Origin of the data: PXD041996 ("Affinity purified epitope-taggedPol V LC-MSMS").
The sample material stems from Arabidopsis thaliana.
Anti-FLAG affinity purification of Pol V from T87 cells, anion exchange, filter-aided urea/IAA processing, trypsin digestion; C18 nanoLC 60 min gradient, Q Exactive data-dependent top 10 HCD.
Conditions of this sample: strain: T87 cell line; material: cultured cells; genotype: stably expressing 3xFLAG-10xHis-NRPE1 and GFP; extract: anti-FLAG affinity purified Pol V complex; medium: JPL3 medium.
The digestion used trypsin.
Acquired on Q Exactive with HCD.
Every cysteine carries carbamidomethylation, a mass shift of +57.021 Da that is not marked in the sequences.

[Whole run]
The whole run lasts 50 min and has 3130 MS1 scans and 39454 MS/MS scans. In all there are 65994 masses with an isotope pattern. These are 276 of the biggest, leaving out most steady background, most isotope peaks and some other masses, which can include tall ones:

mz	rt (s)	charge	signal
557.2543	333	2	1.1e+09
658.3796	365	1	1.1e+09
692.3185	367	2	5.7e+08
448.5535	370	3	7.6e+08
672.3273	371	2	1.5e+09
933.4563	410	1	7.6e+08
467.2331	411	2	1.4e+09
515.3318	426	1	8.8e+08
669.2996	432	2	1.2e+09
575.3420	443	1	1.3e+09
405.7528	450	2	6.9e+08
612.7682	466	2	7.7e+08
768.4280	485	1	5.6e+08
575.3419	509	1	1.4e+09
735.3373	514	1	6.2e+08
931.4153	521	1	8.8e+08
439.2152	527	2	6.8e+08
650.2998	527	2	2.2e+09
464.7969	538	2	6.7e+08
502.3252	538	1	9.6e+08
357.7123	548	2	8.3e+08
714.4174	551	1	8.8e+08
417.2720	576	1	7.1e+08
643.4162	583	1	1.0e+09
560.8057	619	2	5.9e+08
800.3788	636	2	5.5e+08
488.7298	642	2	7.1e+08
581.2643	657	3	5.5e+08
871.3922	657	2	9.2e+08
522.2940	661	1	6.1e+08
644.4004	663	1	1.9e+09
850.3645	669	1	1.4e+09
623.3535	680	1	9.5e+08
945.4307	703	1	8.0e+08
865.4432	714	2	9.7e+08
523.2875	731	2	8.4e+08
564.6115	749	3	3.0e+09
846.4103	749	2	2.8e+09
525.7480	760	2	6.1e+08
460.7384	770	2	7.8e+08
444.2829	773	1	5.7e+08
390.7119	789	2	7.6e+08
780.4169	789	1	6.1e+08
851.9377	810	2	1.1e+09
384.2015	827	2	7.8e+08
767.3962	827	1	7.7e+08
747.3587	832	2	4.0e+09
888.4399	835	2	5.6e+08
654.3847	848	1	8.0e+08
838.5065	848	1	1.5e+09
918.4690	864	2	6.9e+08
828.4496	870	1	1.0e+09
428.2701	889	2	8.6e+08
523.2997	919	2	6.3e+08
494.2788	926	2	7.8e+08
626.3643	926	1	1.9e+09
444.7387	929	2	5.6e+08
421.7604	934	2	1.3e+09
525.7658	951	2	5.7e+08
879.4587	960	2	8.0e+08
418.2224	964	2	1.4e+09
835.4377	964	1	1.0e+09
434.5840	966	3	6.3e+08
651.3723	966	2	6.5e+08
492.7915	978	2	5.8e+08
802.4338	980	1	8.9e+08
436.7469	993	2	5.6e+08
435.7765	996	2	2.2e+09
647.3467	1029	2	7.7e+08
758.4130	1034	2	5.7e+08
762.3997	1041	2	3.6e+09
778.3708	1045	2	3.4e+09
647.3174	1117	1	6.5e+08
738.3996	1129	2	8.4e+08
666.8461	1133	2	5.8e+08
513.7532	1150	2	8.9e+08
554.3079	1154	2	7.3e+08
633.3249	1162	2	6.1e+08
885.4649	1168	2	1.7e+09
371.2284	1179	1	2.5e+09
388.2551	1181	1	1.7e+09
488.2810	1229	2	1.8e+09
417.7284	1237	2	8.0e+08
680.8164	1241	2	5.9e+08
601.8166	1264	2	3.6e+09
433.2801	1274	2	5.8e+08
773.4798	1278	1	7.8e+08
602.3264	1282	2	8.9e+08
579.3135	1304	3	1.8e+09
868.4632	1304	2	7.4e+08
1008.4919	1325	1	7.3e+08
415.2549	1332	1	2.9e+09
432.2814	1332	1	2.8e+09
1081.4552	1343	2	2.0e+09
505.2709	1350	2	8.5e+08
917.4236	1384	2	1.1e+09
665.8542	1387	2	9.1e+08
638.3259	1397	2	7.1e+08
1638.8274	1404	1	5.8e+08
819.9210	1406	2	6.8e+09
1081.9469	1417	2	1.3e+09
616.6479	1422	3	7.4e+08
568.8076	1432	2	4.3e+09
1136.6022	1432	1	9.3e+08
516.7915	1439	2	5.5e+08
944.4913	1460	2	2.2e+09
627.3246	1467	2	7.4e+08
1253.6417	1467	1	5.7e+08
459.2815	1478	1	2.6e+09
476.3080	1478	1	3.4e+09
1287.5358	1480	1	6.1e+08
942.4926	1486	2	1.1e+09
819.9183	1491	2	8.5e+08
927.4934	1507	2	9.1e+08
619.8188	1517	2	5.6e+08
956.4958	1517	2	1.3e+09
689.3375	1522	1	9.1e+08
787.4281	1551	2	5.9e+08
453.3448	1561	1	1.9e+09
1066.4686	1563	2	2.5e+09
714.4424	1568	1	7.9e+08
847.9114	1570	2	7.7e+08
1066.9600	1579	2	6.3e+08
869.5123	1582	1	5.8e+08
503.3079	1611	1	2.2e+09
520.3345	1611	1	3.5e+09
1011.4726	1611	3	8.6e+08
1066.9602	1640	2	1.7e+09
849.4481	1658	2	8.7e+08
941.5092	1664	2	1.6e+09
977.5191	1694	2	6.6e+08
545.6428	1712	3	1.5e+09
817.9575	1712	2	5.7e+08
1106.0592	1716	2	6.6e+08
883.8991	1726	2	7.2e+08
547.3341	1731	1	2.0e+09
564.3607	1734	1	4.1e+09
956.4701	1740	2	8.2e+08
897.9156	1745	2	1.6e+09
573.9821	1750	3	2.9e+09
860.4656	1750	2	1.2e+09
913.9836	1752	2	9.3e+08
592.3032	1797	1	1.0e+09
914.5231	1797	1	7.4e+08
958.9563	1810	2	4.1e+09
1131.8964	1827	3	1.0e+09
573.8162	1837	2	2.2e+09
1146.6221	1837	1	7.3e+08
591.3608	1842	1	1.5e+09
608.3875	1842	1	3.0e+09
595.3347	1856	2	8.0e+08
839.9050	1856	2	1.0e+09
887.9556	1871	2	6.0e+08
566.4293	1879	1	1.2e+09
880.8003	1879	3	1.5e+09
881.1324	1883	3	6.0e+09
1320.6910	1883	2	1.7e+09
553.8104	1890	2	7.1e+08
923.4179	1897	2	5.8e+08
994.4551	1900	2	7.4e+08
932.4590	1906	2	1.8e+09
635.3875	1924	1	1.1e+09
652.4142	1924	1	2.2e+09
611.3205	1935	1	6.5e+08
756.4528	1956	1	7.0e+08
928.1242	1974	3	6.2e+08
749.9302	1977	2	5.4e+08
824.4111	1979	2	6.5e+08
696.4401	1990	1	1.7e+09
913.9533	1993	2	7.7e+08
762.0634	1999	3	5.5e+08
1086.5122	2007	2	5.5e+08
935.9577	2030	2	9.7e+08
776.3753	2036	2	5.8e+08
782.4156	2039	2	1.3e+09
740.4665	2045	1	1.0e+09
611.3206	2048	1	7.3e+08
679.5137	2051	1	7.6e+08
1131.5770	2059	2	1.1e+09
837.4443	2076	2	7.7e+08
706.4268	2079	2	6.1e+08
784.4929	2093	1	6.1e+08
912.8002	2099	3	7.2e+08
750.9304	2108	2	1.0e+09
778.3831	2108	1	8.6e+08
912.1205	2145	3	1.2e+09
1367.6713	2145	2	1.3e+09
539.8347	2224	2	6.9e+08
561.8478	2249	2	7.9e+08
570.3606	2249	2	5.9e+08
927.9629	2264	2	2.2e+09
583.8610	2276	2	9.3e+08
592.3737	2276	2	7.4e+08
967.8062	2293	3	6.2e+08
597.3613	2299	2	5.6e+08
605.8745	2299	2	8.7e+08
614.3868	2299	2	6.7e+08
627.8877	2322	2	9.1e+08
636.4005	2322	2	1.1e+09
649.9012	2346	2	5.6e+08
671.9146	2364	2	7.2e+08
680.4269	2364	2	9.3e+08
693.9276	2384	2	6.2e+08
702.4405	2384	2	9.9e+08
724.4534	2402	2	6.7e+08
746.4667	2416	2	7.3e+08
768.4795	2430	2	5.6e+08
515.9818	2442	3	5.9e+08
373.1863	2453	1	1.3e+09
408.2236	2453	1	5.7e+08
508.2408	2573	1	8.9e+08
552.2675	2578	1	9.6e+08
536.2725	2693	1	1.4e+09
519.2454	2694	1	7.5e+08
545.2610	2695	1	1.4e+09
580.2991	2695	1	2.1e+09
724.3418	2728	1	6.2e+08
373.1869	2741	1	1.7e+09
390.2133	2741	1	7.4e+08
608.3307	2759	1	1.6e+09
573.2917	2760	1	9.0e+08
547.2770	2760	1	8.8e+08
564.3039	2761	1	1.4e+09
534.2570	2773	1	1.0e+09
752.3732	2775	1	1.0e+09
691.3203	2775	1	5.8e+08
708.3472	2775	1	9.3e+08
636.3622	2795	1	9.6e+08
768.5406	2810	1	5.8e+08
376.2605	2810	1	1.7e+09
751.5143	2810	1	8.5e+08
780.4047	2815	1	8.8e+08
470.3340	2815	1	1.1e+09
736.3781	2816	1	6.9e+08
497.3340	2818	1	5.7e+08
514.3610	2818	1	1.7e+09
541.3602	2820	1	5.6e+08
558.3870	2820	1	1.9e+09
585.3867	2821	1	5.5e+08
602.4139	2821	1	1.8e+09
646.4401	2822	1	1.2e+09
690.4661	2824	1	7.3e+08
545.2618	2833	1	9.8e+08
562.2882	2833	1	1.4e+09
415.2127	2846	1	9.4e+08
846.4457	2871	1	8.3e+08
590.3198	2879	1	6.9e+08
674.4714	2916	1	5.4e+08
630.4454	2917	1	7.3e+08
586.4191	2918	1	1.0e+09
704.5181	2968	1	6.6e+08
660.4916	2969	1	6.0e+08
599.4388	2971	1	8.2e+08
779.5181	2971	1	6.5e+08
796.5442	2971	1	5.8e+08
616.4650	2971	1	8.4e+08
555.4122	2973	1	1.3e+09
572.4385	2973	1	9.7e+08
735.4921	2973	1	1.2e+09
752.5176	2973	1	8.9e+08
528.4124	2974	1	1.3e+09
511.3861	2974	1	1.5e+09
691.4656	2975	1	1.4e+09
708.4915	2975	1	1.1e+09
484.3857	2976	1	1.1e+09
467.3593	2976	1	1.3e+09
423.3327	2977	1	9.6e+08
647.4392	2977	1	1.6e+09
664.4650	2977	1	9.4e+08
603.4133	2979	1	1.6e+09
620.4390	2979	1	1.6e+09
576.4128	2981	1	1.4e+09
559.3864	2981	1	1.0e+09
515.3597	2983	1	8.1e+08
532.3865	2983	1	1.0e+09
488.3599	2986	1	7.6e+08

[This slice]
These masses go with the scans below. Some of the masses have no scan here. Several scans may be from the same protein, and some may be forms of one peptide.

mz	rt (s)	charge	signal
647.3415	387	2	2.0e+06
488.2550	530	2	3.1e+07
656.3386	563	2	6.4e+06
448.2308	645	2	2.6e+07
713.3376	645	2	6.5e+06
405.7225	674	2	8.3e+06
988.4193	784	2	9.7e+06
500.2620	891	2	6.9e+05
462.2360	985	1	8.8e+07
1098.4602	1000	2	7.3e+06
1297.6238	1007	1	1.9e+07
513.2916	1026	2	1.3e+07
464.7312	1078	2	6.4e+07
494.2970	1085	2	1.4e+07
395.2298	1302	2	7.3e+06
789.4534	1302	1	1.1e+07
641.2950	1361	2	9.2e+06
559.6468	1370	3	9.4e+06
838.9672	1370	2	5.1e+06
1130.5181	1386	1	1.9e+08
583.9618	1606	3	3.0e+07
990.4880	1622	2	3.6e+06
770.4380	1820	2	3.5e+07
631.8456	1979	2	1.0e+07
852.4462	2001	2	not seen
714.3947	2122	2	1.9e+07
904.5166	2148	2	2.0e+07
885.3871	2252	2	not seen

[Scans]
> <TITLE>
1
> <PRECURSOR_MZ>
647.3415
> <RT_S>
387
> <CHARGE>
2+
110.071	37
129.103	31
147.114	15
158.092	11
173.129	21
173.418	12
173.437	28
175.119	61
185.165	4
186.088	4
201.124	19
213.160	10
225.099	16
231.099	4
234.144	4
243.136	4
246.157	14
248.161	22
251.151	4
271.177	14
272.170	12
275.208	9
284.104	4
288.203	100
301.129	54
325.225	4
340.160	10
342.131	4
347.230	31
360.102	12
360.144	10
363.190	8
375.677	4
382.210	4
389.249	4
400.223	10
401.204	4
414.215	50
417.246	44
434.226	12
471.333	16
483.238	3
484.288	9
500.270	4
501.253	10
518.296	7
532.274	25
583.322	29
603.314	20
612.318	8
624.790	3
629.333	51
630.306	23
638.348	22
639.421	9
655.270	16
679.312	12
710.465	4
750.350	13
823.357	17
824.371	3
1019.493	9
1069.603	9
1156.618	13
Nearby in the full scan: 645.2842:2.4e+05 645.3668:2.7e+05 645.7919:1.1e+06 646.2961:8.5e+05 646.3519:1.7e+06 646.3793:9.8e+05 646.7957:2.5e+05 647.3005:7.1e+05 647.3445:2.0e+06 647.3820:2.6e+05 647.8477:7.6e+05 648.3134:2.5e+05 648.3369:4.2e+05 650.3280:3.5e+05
Putative peptide: HSETEAPAPVKK [good, 90%]
From: Ribosome biogenesis protein BRX1 homolog 2 (BRIX1-2, Q9C928)
Fragment matches:
| m/z | ion |
|---|---|
| 147.114 | y1 |
| 275.208 | y2 |
| 471.333 | y4 |
| 639.421 | y6 |
| 710.465 | y7 |
| 1069.603 | y10 |
| 1156.618 | y11 |
| 225.099 | b2 |
| 655.270 | b6 |
| 823.357 | b8 |
| 1019.493 | b10 |
| 129.103 | y1-18 |
| 638.348 | parent-18^2+ |
| 110.071 | imm. H |

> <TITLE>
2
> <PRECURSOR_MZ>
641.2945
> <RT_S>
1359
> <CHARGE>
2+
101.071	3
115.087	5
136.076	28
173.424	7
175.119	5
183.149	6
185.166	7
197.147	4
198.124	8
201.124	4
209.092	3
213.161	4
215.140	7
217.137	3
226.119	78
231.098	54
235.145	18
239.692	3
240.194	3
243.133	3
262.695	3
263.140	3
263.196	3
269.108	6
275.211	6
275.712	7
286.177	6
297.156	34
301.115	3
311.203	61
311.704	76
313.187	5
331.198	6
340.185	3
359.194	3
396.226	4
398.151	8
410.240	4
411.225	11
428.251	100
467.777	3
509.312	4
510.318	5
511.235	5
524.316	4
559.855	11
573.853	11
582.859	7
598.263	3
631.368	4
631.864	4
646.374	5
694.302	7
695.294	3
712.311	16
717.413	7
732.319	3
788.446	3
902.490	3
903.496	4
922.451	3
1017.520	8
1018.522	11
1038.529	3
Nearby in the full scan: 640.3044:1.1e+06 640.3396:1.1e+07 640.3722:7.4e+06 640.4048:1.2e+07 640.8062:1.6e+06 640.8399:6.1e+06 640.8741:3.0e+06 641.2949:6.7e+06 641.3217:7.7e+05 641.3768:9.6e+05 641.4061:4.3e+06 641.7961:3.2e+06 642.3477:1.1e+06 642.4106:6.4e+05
Putative peptide: MHELSNPLEPD [good, 90%]
From: Ribosome biogenesis protein BRX1 homolog 2 (BRIX1-2, Q9C928) (or a close relative)
Fragment matches:
| m/z | ion |
|---|---|
| 231.098 | y2 |
| 269.108 | b2 |
| 398.151 | b3 |
| 511.235 | b4 |
| 598.263 | b5 |
| 712.311 | b6 |
| 922.451 | b8 |
| 694.302 | b6-18 |

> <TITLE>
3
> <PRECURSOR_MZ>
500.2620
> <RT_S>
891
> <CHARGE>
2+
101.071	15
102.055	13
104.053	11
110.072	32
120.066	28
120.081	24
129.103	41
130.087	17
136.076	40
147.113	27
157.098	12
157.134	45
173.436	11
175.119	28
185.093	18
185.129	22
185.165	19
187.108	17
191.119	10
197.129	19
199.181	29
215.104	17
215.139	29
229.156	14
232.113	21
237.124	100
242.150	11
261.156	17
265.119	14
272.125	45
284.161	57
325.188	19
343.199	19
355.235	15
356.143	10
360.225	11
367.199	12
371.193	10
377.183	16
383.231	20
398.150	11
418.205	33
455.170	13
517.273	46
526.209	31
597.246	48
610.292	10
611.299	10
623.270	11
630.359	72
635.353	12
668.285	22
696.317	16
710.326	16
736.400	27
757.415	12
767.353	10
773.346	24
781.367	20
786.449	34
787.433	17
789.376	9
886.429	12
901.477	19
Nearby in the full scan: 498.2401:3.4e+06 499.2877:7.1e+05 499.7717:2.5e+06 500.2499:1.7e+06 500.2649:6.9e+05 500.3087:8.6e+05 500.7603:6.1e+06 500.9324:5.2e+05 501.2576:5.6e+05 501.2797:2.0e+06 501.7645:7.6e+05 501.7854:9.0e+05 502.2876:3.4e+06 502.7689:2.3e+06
Putative peptide: ILYENYGK [good, 90%]
From: Farnesyl pyrophosphate synthase 1, mitochondrial (FPS1, Q09152) (or a close relative)
Fragment matches:
| m/z | ion |
|---|---|
| 147.113 | y1 |
| 367.199 | y3 |
| 610.292 | y5 |
| 773.346 | y6 |
| 886.429 | y7 |
| 129.103 | y1-18 |
| 130.087 | y1-17 |
| 187.108 | y2-17 |
| 199.181 | a2 |
| 102.055 | imm. E |
| 136.076 | imm. Y |

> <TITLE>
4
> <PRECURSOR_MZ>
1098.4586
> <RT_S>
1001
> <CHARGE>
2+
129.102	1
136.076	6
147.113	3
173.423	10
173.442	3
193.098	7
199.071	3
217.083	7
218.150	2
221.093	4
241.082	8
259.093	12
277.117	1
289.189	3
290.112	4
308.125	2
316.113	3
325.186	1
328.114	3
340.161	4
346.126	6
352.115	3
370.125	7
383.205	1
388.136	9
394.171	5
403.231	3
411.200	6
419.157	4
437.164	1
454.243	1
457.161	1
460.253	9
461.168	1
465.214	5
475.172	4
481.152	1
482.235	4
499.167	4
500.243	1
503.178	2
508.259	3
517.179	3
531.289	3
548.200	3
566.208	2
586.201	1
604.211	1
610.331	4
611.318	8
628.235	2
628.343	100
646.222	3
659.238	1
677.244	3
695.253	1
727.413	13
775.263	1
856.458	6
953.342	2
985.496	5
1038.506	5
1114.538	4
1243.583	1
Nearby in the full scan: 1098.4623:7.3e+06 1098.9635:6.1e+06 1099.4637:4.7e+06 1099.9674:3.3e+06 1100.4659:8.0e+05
Putative peptide: GYSEEEEEEEEEVPAGNAAK [firm, 99%]
From: Histone deacetylase HDT1 (HDT1, Q9FVE6)
Fragment matches:
| m/z | ion |
|---|---|
| 147.113 | y1 |
| 218.150 | y2 |
| 289.189 | y3 |
| 403.231 | y4 |
| 460.253 | y5 |
| 531.289 | y6 |
| 628.343 | y7 |
| 727.413 | y8 |
| 856.458 | y9 |
| 985.496 | y10 |
| 1114.538 | y11 |
| 1243.583 | y12 |
| 221.093 | b2 |
| 308.125 | b3 |
| 437.164 | b4 |
| 566.208 | b5 |
| 695.253 | b6 |
| 953.342 | b8 |
| 129.102 | y1-18 |
| 611.318 | y7-17 |
| 290.112 | b3-18 |
| 419.157 | b4-18 |
| 548.200 | b5-18 |
| 677.244 | b6-18 |
| 193.098 | a2 |
| 199.071 | internal SE-18 |
| 217.083 | internal SE |
| 241.082 | internal EE-18 |
| 259.093 | internal EE |
| 325.186 | internal VPAG |
| 328.114 | internal SEE-18 |
| 340.161 | internal PAGN |
| 346.126 | internal SEE |
| 370.125 | internal EEE-18 |
| 388.136 | internal EEE |
| 411.200 | internal PAGNA |
| 475.172 | internal SEEE |
| 482.235 | internal PAGNAA |
| 517.179 | internal EEEE |
| 136.076 | imm. Y |

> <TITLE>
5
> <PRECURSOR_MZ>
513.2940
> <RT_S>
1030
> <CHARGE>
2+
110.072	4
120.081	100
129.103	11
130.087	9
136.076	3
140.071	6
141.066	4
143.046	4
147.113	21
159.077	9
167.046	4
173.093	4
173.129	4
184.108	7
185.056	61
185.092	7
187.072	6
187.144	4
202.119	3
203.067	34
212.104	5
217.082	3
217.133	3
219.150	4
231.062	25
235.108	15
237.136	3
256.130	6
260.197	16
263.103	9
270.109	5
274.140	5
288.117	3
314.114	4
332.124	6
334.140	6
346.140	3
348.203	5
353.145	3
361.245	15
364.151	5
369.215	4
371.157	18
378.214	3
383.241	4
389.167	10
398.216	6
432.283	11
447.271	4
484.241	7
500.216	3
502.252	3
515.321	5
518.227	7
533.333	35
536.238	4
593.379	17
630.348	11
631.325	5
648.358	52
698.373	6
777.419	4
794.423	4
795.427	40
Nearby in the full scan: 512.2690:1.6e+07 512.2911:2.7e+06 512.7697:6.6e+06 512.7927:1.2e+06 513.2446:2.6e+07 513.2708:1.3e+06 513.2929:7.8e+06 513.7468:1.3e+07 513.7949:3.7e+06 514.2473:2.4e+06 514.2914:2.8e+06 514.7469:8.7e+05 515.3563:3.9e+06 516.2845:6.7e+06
Putative peptide: GEFVPLHVK [good, 90%]
From: Histone deacetylase HDT1 (HDT1, Q9FVE6)
Fragment matches:
| m/z | ion |
|---|---|
| 147.113 | y1 |
| 383.241 | y3 |
| 593.379 | y5 |
| 187.072 | b2 |
| 334.140 | b3 |
| 129.103 | y1-18 |
| 130.087 | y1-17 |
| 159.077 | a2 |
| 348.203 | internal PLH |
| 447.271 | internal VPLH |
| 110.072 | imm. H |
| 120.081 | imm. F |

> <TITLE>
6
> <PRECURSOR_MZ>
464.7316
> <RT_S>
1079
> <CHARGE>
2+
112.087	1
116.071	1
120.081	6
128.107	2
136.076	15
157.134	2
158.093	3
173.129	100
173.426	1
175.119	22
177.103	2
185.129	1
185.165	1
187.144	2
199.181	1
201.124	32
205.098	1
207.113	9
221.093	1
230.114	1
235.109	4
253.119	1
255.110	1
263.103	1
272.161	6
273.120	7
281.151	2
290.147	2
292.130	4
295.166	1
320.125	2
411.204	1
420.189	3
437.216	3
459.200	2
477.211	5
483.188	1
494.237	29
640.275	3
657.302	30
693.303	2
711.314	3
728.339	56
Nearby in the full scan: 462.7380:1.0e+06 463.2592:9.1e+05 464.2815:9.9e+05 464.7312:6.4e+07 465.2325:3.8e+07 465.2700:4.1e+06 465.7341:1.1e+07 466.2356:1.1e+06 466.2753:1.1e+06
Putative peptide: SLAYGFDR [firm, 99%]
From: Heat shock 70 kDa protein 6, chloroplastic (HSP70-6, Q9STW6)
Fragment matches:
| m/z | ion |
|---|---|
| 175.119 | y1 |
| 290.147 | y2 |
| 437.216 | y3 |
| 494.237 | y4 |
| 657.302 | y5 |
| 728.339 | y6 |
| 201.124 | b2 |
| 272.161 | b3 |
| 158.093 | y1-17 |
| 273.120 | y2-17 |
| 420.189 | y3-17 |
| 477.211 | y4-17 |
| 640.275 | y5-17 |
| 711.314 | y6-17 |
| 173.129 | a2 |
| 157.134 | internal LA-28 |
| 177.103 | internal GF-28 |
| 185.129 | internal LA |
| 205.098 | internal GF |
| 207.113 | internal AY-28 |
| 221.093 | internal YG |
| 235.109 | internal AY |
| 263.103 | internal FD |
| 292.130 | internal AYG |
| 320.125 | internal GFD |
| 483.188 | internal YGFD |
| 112.087 | imm. R-17 |
| 120.081 | imm. F |
| 136.076 | imm. Y |

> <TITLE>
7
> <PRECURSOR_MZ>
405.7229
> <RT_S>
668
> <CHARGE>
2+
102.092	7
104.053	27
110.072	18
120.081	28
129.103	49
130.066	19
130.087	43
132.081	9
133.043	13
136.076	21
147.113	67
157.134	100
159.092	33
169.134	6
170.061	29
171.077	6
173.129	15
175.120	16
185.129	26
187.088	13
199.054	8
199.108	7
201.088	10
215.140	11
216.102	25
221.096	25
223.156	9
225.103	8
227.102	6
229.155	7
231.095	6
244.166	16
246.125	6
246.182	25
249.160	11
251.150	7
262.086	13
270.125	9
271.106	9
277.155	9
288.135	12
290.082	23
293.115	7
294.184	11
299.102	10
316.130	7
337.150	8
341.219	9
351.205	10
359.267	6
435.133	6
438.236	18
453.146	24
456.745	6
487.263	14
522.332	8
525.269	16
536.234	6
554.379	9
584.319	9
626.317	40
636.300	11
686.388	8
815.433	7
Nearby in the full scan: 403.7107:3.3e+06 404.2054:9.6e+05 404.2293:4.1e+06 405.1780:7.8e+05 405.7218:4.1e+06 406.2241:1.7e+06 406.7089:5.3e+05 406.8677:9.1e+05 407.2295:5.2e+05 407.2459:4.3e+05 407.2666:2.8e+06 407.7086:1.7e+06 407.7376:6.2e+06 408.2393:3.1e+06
Putative peptide: ALTSSGFK [firm, 99%]
From: Ribosome biogenesis protein BRX1 homolog 2 (BRIX1-2, Q9C928)
Fragment matches:
| m/z | ion |
|---|---|
| 147.113 | y1 |
| 294.184 | y2 |
| 351.205 | y3 |
| 438.236 | y4 |
| 525.269 | y5 |
| 626.317 | y6 |
| 185.129 | b2 |
| 129.103 | y1-18 |
| 130.087 | y1-17 |
| 277.155 | y2-17 |
| 157.134 | a2 |
| 120.081 | imm. F |

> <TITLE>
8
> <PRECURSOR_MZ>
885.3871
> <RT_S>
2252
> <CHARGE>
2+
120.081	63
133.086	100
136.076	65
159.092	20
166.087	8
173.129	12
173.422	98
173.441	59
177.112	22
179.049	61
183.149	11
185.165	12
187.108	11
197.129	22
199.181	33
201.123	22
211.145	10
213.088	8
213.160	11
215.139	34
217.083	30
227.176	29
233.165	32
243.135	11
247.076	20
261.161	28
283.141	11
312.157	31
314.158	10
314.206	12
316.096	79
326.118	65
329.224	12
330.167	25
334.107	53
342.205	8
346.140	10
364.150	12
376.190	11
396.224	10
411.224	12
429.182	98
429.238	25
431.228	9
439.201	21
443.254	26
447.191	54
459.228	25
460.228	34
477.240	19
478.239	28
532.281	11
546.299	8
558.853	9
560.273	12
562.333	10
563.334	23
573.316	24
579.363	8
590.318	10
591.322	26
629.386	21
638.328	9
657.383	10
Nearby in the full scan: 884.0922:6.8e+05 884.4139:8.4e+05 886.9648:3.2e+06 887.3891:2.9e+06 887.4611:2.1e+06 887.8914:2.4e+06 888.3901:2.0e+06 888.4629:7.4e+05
Putative peptide: no reliable match

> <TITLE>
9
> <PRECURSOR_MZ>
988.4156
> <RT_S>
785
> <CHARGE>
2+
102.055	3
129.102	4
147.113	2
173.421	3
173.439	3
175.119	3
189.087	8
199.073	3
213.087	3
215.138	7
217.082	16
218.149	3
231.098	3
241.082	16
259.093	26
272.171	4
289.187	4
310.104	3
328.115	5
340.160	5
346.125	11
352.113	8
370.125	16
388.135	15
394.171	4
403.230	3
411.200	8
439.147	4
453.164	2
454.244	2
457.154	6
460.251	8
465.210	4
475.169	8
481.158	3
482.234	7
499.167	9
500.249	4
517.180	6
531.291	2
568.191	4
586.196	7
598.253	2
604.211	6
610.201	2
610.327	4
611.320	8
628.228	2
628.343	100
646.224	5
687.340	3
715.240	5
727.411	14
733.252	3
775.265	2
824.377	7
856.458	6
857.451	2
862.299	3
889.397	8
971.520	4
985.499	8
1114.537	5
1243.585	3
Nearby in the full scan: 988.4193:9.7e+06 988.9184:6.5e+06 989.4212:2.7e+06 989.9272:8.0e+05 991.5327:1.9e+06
Compared with scan 4, the neutral mass is about 220.09 Da lighter. Recurring here: that scan's y5, y6, y7, y8, y9, y10, y11 and y12. Moved by the same mass: that scan's b4 to 217.082 (b2 here), b5 to 346.125 (b3 here), b6 to 475.169 (b4 here), b8 to 733.252 (b6 here).
Putative peptide: SEEEEEEEEEVPAGNAAK [firm, 99%]
From: Histone deacetylase HDT1 (HDT1, Q9FVE6)
Fragment matches:
| m/z | ion |
|---|---|
| 147.113 | y1 |
| 218.149 | y2 |
| 289.187 | y3 |
| 403.230 | y4 |
| 460.251 | y5 |
| 531.291 | y6 |
| 628.343 | y7 |
| 727.411 | y8 |
| 856.458 | y9 |
| 985.499 | y10 |
| 1114.537 | y11 |
| 1243.585 | y12 |
| 217.082 | b2 |
| 346.125 | b3 |
| 475.169 | b4 |
| 604.211 | b5 |
| 733.252 | b6 |
| 862.299 | b7 |
| 129.102 | y1-18 |
| 611.320 | y7-17 |
| 199.073 | b2-18 |
| 328.115 | b3-18 |
| 457.154 | b4-18 |
| 586.196 | b5-18 |
| 715.240 | b6-18 |
| 189.087 | a2 |
| 231.098 | internal EE-28 |
| 241.082 | internal EE-18 |
| 259.093 | internal EE |
| 340.160 | internal PAGN |
| 370.125 | internal EEE-18 |
| 388.135 | internal EEE |
| 411.200 | internal PAGNA |
| 482.234 | internal PAGNAA |
| 517.180 | internal EEEE |
| 102.055 | imm. E |

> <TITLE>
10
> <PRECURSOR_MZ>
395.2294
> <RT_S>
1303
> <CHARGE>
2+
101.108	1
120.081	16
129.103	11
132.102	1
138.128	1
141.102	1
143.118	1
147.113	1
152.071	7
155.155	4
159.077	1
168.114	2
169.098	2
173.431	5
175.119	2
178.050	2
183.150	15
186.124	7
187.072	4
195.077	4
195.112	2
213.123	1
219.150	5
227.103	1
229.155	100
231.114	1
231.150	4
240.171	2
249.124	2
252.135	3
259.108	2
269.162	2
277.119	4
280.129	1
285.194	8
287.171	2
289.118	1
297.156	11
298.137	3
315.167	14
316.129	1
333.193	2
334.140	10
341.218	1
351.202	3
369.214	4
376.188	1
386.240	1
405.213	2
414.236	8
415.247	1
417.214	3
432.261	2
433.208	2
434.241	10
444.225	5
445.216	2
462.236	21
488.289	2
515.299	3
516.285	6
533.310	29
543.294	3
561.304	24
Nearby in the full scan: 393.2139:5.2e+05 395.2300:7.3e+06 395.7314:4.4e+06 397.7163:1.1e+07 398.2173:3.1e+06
Putative peptide: KGEFVPL [firm, 98%]
From: Histone deacetylase HDT1 (HDT1, Q9FVE6)
Fragment matches:
| m/z | ion |
|---|---|
| 132.102 | y1 |
| 229.155 | y2 |
| 186.124 | b2 |
| 315.167 | b3 |
| 462.236 | b4 |
| 561.304 | b5 |
| 168.114 | b2-18 |
| 169.098 | b2-17 |
| 297.156 | b3-18 |
| 298.137 | b3-17 |
| 444.225 | b4-18 |
| 543.294 | b5-18 |
| 101.108 | a1 |
| 287.171 | a3 |
| 434.241 | a4 |
| 533.310 | a5 |
| 159.077 | internal GE-28 |
| 187.072 | internal GE |
| 249.124 | internal EF-28 |
| 259.108 | internal EF-18 |
| 277.119 | internal EF |
| 316.129 | internal GEF-18 |
| 334.140 | internal GEF |
| 376.188 | internal EFV |
| 433.208 | internal GEFV |
| 120.081 | imm. F |

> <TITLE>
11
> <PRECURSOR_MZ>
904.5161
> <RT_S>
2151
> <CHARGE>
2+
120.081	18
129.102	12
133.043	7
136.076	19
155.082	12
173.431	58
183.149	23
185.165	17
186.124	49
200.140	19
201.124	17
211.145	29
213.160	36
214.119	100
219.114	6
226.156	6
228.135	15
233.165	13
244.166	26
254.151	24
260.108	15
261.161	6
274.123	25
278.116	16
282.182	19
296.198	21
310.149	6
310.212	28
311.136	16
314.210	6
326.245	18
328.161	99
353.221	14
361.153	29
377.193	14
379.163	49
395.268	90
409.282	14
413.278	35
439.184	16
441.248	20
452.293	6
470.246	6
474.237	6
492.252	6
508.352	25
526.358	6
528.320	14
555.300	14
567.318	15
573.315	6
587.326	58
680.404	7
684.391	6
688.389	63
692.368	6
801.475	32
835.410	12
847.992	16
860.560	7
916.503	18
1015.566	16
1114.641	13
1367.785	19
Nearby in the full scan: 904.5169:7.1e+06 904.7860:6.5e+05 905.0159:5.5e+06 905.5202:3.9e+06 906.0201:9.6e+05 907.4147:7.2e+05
Putative peptide: NVNLPGVVVDLPTLTEK [firm, 99%]
From: Pyruvate kinase (AXX17_At5g55530, A0A178UH02)
Fragment matches:
| m/z | ion |
|---|---|
| 688.389 | y6 |
| 801.475 | y7 |
| 916.503 | y8 |
| 1015.566 | y9 |
| 1114.641 | y10 |
| 1367.785 | y13 |
| 684.391 | y13^2+ |
| 214.119 | b2 |
| 328.161 | b3 |
| 441.248 | b4 |
| 129.102 | y1-18 |
| 310.149 | b3-18 |
| 311.136 | b3-17 |
| 186.124 | a2 |
| 254.151 | internal PGV |
| 353.221 | internal PGVV |
| 567.318 | internal PGVVVD |

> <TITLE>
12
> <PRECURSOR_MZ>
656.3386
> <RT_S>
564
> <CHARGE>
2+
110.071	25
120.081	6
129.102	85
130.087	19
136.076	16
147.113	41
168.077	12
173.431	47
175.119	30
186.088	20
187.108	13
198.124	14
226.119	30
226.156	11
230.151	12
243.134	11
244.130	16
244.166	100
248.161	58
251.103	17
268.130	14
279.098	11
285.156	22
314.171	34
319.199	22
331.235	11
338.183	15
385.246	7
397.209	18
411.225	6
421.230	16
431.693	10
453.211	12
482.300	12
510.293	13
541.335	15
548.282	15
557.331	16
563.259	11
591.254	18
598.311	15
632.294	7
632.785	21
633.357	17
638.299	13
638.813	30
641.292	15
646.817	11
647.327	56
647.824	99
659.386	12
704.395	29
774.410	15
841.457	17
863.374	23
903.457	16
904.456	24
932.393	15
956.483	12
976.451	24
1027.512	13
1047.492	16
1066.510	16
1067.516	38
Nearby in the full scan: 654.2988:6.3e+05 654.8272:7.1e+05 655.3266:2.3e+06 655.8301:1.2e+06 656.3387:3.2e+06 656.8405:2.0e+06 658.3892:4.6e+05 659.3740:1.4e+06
Putative peptide: QGVADHASNLATK [firm, 99%]
From: Dihydrolipoyl dehydrogenase 2, chloroplastic (LPD2, F4JLP5)
Fragment matches:
| m/z | ion |
|---|---|
| 147.113 | y1 |
| 248.161 | y2 |
| 319.199 | y3 |
| 633.357 | y6 |
| 704.395 | y7 |
| 841.457 | y8 |
| 421.230 | y8^2+ |
| 956.483 | y9 |
| 1027.512 | y10 |
| 186.088 | b2 |
| 285.156 | b3 |
| 129.102 | y1-18 |
| 130.087 | y1-17 |
| 230.151 | y2-18 |
| 168.077 | b2-18 |
| 268.130 | b3-17 |
| 338.183 | b4-18 |
| 453.211 | b5-18 |
| 591.254 | b6-17 |
| 431.693 | b9-18^2+ |
| 976.451 | b10-17 |
| 1047.492 | b11-17 |
| 647.327 | parent-18^2+ |
| 647.824 | parent-17^2+ |
| 110.071 | imm. H |

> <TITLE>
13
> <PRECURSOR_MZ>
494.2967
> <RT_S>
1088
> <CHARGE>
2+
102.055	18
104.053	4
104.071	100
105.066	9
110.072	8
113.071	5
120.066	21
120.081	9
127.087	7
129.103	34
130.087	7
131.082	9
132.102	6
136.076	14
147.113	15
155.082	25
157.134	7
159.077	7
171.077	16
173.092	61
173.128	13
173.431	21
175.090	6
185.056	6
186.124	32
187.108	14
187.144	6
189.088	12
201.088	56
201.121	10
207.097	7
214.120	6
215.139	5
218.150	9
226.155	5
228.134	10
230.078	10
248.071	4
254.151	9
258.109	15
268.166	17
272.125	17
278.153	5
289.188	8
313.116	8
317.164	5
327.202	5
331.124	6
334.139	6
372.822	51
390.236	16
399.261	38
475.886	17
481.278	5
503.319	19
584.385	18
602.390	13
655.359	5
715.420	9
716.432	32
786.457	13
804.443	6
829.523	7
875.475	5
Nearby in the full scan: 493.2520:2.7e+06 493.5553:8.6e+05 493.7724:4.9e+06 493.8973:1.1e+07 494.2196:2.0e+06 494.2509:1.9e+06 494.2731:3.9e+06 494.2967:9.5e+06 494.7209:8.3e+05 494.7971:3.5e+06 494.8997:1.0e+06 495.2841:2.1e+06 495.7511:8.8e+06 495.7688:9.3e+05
Putative peptide: GTINVLTAAK [firm, 99%]
From: NAD-dependent epimerase/dehydratase domain-containing protein (At5g58490, A0A178UP34)
Fragment matches:
| m/z | ion |
|---|---|
| 147.113 | y1 |
| 218.150 | y2 |
| 289.188 | y3 |
| 390.236 | y4 |
| 503.319 | y5 |
| 602.390 | y6 |
| 716.432 | y7 |
| 829.523 | y8 |
| 159.077 | b2 |
| 129.103 | y1-18 |
| 130.087 | y1-17 |
| 201.121 | y2-17 |
| 254.151 | b3-18 |
| 131.082 | a2 |

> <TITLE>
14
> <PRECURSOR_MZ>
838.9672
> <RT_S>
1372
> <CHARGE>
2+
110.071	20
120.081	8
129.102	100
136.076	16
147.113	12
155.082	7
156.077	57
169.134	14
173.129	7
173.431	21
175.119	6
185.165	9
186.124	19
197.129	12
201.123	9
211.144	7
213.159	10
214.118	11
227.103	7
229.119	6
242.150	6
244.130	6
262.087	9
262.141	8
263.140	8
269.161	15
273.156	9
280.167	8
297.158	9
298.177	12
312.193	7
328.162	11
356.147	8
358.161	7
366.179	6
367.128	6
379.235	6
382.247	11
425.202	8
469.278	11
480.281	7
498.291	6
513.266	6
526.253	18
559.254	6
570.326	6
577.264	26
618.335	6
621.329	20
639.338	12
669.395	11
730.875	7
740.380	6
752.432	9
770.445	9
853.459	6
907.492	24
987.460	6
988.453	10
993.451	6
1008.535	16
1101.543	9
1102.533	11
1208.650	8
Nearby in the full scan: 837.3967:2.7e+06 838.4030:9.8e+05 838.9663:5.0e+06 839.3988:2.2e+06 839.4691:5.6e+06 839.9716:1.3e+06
Putative peptide: SGKPVTVTPEEGILIH [firm, 99%]
From: Histone deacetylase HDT1 (HDT1, Q9FVE6)
Fragment matches:
| m/z | ion |
|---|---|
| 156.077 | y1 |
| 269.161 | y2 |
| 382.247 | y3 |
| 907.492 | y8 |
| 1008.535 | y9 |
| 1208.650 | y11 |
| 273.156 | b3 |
| 469.278 | b5 |
| 570.326 | b6 |
| 669.395 | b7 |
| 770.445 | b8 |
| 752.432 | b8-18 |
| 639.338 | b13-18^2+ |
| 280.167 | internal PVT-18 |
| 298.177 | internal PVT |
| 356.147 | internal PEE |
| 498.291 | internal PVTVT |
| 526.253 | internal PEEGI |
| 110.071 | imm. H |

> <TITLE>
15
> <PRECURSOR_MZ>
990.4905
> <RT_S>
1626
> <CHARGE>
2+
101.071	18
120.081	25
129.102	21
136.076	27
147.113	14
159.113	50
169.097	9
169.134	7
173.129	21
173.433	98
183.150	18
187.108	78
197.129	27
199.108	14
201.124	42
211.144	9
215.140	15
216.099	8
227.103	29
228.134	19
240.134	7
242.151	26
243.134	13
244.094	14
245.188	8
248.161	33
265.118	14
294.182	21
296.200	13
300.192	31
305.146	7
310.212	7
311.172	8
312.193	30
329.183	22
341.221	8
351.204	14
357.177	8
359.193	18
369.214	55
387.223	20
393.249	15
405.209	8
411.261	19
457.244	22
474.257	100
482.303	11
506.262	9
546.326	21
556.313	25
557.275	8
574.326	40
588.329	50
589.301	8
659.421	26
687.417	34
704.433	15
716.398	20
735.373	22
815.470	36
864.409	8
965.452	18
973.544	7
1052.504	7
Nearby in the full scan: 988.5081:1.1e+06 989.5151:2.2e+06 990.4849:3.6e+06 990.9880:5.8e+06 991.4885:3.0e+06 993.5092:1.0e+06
Putative peptide: SVLSLQDANSTEFNPETK [good, 90%]
From: CTP synthase (Q9SY26)
Fragment matches:
| m/z | ion |
|---|---|
| 147.113 | y1 |
| 248.161 | y2 |
| 474.257 | y4 |
| 735.373 | y6 |
| 864.409 | y7 |
| 965.452 | y8 |
| 1052.504 | y9 |
| 187.108 | b2 |
| 300.192 | b3 |
| 387.223 | b4 |
| 129.102 | y1-18 |
| 359.193 | y3-18 |
| 169.097 | b2-18 |
| 369.214 | b4-18 |
| 482.303 | b5-18 |
| 159.113 | a2 |
| 311.172 | internal SLQ-18 |
| 329.183 | internal SLQ |
| 357.177 | internal LQD |
| 101.071 | imm. Q |
| 120.081 | imm. F |

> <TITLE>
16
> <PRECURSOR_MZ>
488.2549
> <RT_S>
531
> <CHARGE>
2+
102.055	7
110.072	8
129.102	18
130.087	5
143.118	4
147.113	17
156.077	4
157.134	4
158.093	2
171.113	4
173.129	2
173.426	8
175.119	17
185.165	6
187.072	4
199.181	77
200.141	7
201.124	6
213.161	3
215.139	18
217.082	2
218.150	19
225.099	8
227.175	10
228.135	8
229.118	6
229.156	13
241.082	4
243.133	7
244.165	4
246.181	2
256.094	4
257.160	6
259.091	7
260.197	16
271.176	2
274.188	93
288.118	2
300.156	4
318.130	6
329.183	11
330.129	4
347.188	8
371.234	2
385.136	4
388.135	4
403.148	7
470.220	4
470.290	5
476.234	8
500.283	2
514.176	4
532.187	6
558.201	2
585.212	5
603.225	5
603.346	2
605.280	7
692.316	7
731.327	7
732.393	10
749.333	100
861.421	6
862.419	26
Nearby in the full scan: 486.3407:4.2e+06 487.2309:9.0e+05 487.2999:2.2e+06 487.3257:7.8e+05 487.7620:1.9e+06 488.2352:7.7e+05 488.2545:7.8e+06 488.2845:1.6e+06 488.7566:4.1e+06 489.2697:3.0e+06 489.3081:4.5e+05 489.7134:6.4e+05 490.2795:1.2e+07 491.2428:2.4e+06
Putative peptide: IIGSEEEAK [tentative, 50%] / ILGSEEEAK [tentative, 50%]
From: Multiple organellar RNA editing factor 5, chloroplastic/mitochondrial (MORF5, Q9C7Y2)
Fragment matches (top candidate):
| m/z | ion |
|---|---|
| 147.113 | y1 |
| 218.150 | y2 |
| 347.188 | y3 |
| 476.234 | y4 |
| 605.280 | y5 |
| 692.316 | y6 |
| 749.333 | y7 |
| 862.419 | y8 |
| 227.175 | b2 |
| 371.234 | b4 |
| 129.102 | y1-18 |
| 130.087 | y1-17 |
| 200.141 | y2-18 |
| 201.124 | y2-17 |
| 329.183 | y3-18 |
| 731.327 | y7-18 |
| 199.181 | a2 |
| 143.118 | internal IG-28 |
| 171.113 | internal IG |
| 217.082 | internal SE |
| 241.082 | internal EE-18 |
| 259.091 | internal EE |
| 330.129 | internal EEA |
| 388.135 | internal EEE |
| 403.148 | internal GSEE |
| 102.055 | imm. E |

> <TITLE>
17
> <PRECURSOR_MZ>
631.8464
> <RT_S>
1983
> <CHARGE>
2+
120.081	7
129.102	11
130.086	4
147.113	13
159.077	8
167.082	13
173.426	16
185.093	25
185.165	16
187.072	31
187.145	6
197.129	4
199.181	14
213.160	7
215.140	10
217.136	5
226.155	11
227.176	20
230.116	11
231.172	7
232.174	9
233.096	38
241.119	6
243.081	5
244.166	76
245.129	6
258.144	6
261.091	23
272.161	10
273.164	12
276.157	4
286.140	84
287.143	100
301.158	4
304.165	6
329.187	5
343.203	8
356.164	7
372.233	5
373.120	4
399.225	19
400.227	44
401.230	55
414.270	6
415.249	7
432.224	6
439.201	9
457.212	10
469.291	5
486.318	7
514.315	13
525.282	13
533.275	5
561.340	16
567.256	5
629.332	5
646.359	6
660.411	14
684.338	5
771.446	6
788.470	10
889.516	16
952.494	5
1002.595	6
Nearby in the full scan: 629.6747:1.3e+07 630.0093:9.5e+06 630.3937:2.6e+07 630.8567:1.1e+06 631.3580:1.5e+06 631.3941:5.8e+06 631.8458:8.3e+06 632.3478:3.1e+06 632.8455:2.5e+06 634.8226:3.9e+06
Putative peptide: EMLTQVFGIPK [firm, 99%]
From: Ribosome biogenesis protein BRX1 homolog 2 (BRIX1-2, Q9C928)
Fragment matches:
| m/z | ion |
|---|---|
| 147.113 | y1 |
| 244.166 | y2 |
| 414.270 | y4 |
| 561.340 | y5 |
| 660.411 | y6 |
| 788.470 | y7 |
| 889.516 | y8 |
| 1002.595 | y9 |
| 261.091 | b2 |
| 129.102 | y1-18 |
| 130.086 | y1-17 |
| 226.155 | y2-18 |
| 771.446 | y7-17 |
| 243.081 | b2-18 |
| 356.164 | b3-18 |
| 457.212 | b4-18 |
| 684.338 | b6-18 |
| 233.096 | a2 |
| 304.165 | internal VFG |
| 432.224 | internal QVFG |
| 120.081 | imm. F |

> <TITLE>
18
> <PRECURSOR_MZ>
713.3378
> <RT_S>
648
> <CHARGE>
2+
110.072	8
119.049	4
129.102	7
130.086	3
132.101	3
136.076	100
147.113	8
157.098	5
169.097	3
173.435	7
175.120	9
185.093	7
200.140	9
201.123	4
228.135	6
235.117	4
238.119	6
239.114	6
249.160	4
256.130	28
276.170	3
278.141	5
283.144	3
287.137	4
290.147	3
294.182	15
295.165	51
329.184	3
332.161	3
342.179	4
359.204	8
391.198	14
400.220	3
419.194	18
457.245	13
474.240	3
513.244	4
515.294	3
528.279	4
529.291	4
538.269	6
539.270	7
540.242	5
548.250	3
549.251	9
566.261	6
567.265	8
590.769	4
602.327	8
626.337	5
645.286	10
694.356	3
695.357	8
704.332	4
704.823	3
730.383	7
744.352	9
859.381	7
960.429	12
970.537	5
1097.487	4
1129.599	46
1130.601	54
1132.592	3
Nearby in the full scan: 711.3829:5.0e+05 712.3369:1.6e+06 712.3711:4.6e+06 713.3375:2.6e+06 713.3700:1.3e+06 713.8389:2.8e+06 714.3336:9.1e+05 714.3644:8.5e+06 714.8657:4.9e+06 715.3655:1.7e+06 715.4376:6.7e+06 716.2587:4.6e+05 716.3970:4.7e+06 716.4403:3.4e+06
Putative peptide: NLTHTDVPEEDR [firm, 99%]
From: Aha1 domain-containing protein (MEC18.18, Q9LHL7)
Fragment matches:
| m/z | ion |
|---|---|
| 175.120 | y1 |
| 290.147 | y2 |
| 419.194 | y3 |
| 645.286 | y5 |
| 744.352 | y6 |
| 859.381 | y7 |
| 960.429 | y8 |
| 1097.487 | y9 |
| 549.251 | y9^2+ |
| 228.135 | b2 |
| 329.184 | b3 |
| 391.198 | b7^2+ |
| 540.242 | y9-18^2+ |
| 590.769 | y10-18^2+ |
| 200.140 | a2 |
| 704.332 | parent-18^2+ |
| 704.823 | parent-17^2+ |
| 110.072 | imm. H |

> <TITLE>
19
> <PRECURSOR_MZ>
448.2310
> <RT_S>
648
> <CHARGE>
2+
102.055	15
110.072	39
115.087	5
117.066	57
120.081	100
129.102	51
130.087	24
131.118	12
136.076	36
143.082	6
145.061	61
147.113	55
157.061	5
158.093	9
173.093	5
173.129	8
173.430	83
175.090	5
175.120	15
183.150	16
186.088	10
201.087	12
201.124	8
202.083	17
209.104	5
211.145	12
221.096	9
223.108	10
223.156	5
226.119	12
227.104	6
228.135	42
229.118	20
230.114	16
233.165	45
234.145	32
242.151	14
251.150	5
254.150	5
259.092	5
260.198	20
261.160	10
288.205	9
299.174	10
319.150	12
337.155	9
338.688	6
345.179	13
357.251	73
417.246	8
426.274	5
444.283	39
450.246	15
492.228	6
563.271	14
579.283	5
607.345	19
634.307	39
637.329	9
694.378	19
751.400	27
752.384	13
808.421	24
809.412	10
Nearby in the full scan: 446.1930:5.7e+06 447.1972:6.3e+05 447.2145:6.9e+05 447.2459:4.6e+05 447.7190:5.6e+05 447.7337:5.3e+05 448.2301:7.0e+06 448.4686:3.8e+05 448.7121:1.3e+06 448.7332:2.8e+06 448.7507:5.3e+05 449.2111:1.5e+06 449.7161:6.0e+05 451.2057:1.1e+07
Putative peptide: SGGSYSPLK [firm, 99%]
From: Multiple organellar RNA editing factor 5, chloroplastic/mitochondrial (MORF5, Q9C7Y2) (or a close relative)
Fragment matches:
| m/z | ion |
|---|---|
| 147.113 | y1 |
| 260.198 | y2 |
| 357.251 | y3 |
| 444.283 | y4 |
| 607.345 | y5 |
| 694.378 | y6 |
| 751.400 | y7 |
| 808.421 | y8 |
| 145.061 | b2 |
| 202.083 | b3 |
| 129.102 | y1-18 |
| 130.087 | y1-17 |
| 426.274 | y4-18 |
| 338.688 | y6-18^2+ |
| 117.066 | a2 |
| 136.076 | imm. Y |

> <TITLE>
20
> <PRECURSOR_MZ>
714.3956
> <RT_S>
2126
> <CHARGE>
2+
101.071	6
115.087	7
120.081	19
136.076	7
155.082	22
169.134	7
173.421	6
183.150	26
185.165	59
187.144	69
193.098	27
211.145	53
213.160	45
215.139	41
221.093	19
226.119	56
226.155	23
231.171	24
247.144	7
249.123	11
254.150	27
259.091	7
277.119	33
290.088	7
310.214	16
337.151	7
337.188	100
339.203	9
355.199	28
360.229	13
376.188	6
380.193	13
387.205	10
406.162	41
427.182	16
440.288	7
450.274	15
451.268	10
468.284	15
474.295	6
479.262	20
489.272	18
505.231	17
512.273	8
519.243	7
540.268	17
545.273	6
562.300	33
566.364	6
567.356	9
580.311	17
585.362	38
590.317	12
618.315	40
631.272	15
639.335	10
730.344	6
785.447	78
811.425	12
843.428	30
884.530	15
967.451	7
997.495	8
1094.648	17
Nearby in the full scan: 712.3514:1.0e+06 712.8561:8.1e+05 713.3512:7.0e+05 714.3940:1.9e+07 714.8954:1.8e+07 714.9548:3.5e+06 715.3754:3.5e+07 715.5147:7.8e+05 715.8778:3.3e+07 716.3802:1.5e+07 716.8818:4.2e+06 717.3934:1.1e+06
Putative peptide: IVFEEPQPGVTIV [firm, 99%]
From: Aha1 domain-containing protein (MEC18.18, Q9LHL7)
Fragment matches:
| m/z | ion |
|---|---|
| 231.171 | y2 |
| 585.362 | y6 |
| 213.160 | b2 |
| 360.229 | b3 |
| 489.272 | b4 |
| 618.315 | b5 |
| 843.428 | b7 |
| 997.495 | b9 |
| 567.356 | y6-18 |
| 185.165 | a2 |
| 590.317 | a5 |
| 254.150 | internal PGV |
| 355.199 | internal PGVT |
| 376.188 | internal VFE |
| 380.193 | internal PQPG |
| 406.162 | internal FEE |
| 468.284 | internal PGVTI |
| 479.262 | internal PQPGV |
| 505.231 | internal VFEE |
| 580.311 | internal PQPGVT |
| 101.071 | imm. Q |
| 120.081 | imm. F |

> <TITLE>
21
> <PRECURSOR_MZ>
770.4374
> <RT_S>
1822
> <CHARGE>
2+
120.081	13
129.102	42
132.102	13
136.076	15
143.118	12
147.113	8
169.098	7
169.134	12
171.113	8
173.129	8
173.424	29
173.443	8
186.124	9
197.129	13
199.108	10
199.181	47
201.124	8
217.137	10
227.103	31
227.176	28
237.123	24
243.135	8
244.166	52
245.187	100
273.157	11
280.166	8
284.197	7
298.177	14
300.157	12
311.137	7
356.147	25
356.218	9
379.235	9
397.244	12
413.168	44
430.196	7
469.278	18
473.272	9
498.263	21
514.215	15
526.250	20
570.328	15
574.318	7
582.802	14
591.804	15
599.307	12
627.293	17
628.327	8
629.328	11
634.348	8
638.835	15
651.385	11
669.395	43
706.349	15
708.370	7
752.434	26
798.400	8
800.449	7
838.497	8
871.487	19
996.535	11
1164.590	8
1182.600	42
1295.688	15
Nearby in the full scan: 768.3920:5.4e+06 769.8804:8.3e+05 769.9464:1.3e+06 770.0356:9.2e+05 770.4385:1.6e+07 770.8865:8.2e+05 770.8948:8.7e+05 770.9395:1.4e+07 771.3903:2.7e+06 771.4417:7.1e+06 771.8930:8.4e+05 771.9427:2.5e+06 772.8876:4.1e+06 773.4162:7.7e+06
Relative to scan 14, this peptide measures about 137.06 Da lighter. The peaks in common include scan 14's b3, b5, b6 and b7. Shifted by that mass: scan 14's y2 to 132.102 (y1 here), y3 to 245.187 (y2 here), y9 to 871.487 (y8 here).
Putative peptide: SGKPVTVTPEEGILI [firm, 99%]
From: Histone deacetylase HDT1 (HDT1, Q9FVE6)
Fragment matches:
| m/z | ion |
|---|---|
| 132.102 | y1 |
| 245.187 | y2 |
| 871.487 | y8 |
| 273.157 | b3 |
| 469.278 | b5 |
| 570.328 | b6 |
| 669.395 | b7 |
| 996.535 | b10 |
| 1182.600 | b12 |
| 591.804 | b12^2+ |
| 1295.688 | b13 |
| 227.176 | y2-18 |
| 651.385 | b7-18 |
| 752.434 | b8-18 |
| 1164.590 | b12-18 |
| 582.802 | b12-18^2+ |
| 280.166 | internal PVT-18 |
| 284.197 | internal GIL |
| 298.177 | internal PVT |
| 300.157 | internal EGI |
| 356.147 | internal PEE |
| 397.244 | internal PVTV |
| 413.168 | internal PEEG |
| 526.250 | internal PEEGI |

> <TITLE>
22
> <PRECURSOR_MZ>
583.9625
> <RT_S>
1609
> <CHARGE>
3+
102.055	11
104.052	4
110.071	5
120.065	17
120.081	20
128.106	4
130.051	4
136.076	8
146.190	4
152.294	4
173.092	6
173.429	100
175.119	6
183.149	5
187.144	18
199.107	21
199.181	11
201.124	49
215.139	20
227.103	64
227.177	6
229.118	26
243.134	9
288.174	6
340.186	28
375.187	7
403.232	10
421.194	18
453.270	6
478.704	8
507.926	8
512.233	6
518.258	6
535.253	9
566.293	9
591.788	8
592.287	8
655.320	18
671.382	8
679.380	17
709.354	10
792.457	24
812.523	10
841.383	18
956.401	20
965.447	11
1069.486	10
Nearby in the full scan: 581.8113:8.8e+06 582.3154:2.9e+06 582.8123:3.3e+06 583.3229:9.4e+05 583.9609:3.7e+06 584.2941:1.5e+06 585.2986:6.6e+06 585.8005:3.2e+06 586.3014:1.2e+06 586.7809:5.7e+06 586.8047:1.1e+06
Putative peptide: VEPEILLDGEHDIDR [firm, 99%]
From: Fructose-bisphosphate aldolase 2, chloroplastic (FBA2, Q944G9)
Fragment matches:
| m/z | ion |
|---|---|
| 175.119 | y1 |
| 403.232 | y3 |
| 518.258 | y4 |
| 655.320 | y5 |
| 841.383 | y7 |
| 421.194 | y7^2+ |
| 956.401 | y8 |
| 478.704 | y8^2+ |
| 1069.486 | y9 |
| 535.253 | y9^2+ |
| 591.788 | y10^2+ |
| 507.926 | y13^3+ |
| 229.118 | b2 |
| 201.124 | a2 |
| 340.186 | internal PEI |
| 453.270 | internal PEIL |
| 102.055 | imm. E |
| 110.071 | imm. H |
| 592.287 | y10^2+ isotope |

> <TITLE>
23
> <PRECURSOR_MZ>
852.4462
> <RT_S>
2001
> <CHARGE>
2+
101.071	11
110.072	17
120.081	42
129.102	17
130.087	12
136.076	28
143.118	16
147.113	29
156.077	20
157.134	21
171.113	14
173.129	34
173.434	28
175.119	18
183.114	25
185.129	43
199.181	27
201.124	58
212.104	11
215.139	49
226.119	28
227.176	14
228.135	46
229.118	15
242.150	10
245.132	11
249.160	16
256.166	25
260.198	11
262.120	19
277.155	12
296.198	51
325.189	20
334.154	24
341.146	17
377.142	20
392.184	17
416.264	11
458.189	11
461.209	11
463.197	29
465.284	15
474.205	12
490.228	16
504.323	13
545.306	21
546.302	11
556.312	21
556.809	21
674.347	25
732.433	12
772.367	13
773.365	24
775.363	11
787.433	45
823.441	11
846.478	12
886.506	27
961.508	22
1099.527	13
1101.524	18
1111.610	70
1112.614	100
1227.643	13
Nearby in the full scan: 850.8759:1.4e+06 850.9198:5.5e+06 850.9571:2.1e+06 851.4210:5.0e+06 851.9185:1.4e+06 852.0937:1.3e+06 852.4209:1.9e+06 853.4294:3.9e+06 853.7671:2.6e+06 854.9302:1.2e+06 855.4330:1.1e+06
Putative peptide: unknown

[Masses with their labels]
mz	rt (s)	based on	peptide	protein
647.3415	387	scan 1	HSETEAPAPVKK	BRIX1-2
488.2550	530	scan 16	IIGSEEEAK (I or L uncertain)	MORF5
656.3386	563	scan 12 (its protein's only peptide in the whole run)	QGVADHASNLATK	LPD2 (rests on one peptide)
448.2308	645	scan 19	SGGSYSPLK	MORF5 (or a close relative)
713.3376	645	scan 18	NLTHTDVPEEDR	MEC18.18
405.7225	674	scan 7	ALTSSGFK	BRIX1-2
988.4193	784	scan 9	SEEEEEEEEEVPAGNAAK	HDT1
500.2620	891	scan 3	ILYENYGK	FPS1 (or a close relative)
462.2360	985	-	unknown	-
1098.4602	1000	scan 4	GYSEEEEEEEEEVPAGNAAK	HDT1
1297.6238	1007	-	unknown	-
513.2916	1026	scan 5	GEFVPLHVK	HDT1
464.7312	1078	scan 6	SLAYGFDR	HSP70-6
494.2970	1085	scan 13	GTINVLTAAK	NAD-dependent epimerase/dehydratase domain-containing protein (A0A178UP34)
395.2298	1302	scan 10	KGEFVPL	HDT1
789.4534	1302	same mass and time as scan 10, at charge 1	KGEFVPL	HDT1
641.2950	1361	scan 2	MHELSNPLEPD	BRIX1-2 (or a close relative)
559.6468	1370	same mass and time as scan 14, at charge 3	SGKPVTVTPEEGILIH	HDT1
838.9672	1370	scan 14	SGKPVTVTPEEGILIH	HDT1
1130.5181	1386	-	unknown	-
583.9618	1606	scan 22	VEPEILLDGEHDIDR	FBA2
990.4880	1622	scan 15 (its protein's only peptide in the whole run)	SVLSLQDANSTEFNPETK	CTP synthase (Q9SY26) (rests on one peptide)
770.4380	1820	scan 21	SGKPVTVTPEEGILI	HDT1
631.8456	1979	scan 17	EMLTQVFGIPK	BRIX1-2
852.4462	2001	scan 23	unknown	-
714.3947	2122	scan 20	IVFEEPQPGVTIV	MEC18.18
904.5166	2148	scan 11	NVNLPGVVVDLPTLTEK	Pyruvate kinase (A0A178UH02)
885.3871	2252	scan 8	unknown	-

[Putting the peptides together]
- Scans 1, 2, 7 and 17: 4 peptides of Ribosome biogenesis protein BRX1 homolog 2 (BRIX1-2, Q9C928). These scans cover residues 7-18, 47-54, 181-191 and 300-310 of its 320 residues. 1 of the peptides could also come from a close relative.
- Scans 4, 5, 9, 10, 14 and 21: 6 peptides of Histone deacetylase HDT1 (HDT1, Q9FVE6). These scans cover residues 10-25, 38-47 and 101-120 of its 245 residues.
- Scans 16 and 19: 2 peptides of Multiple organellar RNA editing factor 5, chloroplastic/mitochondrial (MORF5, Q9C7Y2). These scans cover residues 63-71 and 124-132 of its 229 residues. 1 of the peptides could also come from a close relative.
- Scans 18 and 20: 2 peptides of Aha1 domain-containing protein (MEC18.18, Q9LHL7). These scans cover residues 306-330 of its 360 residues.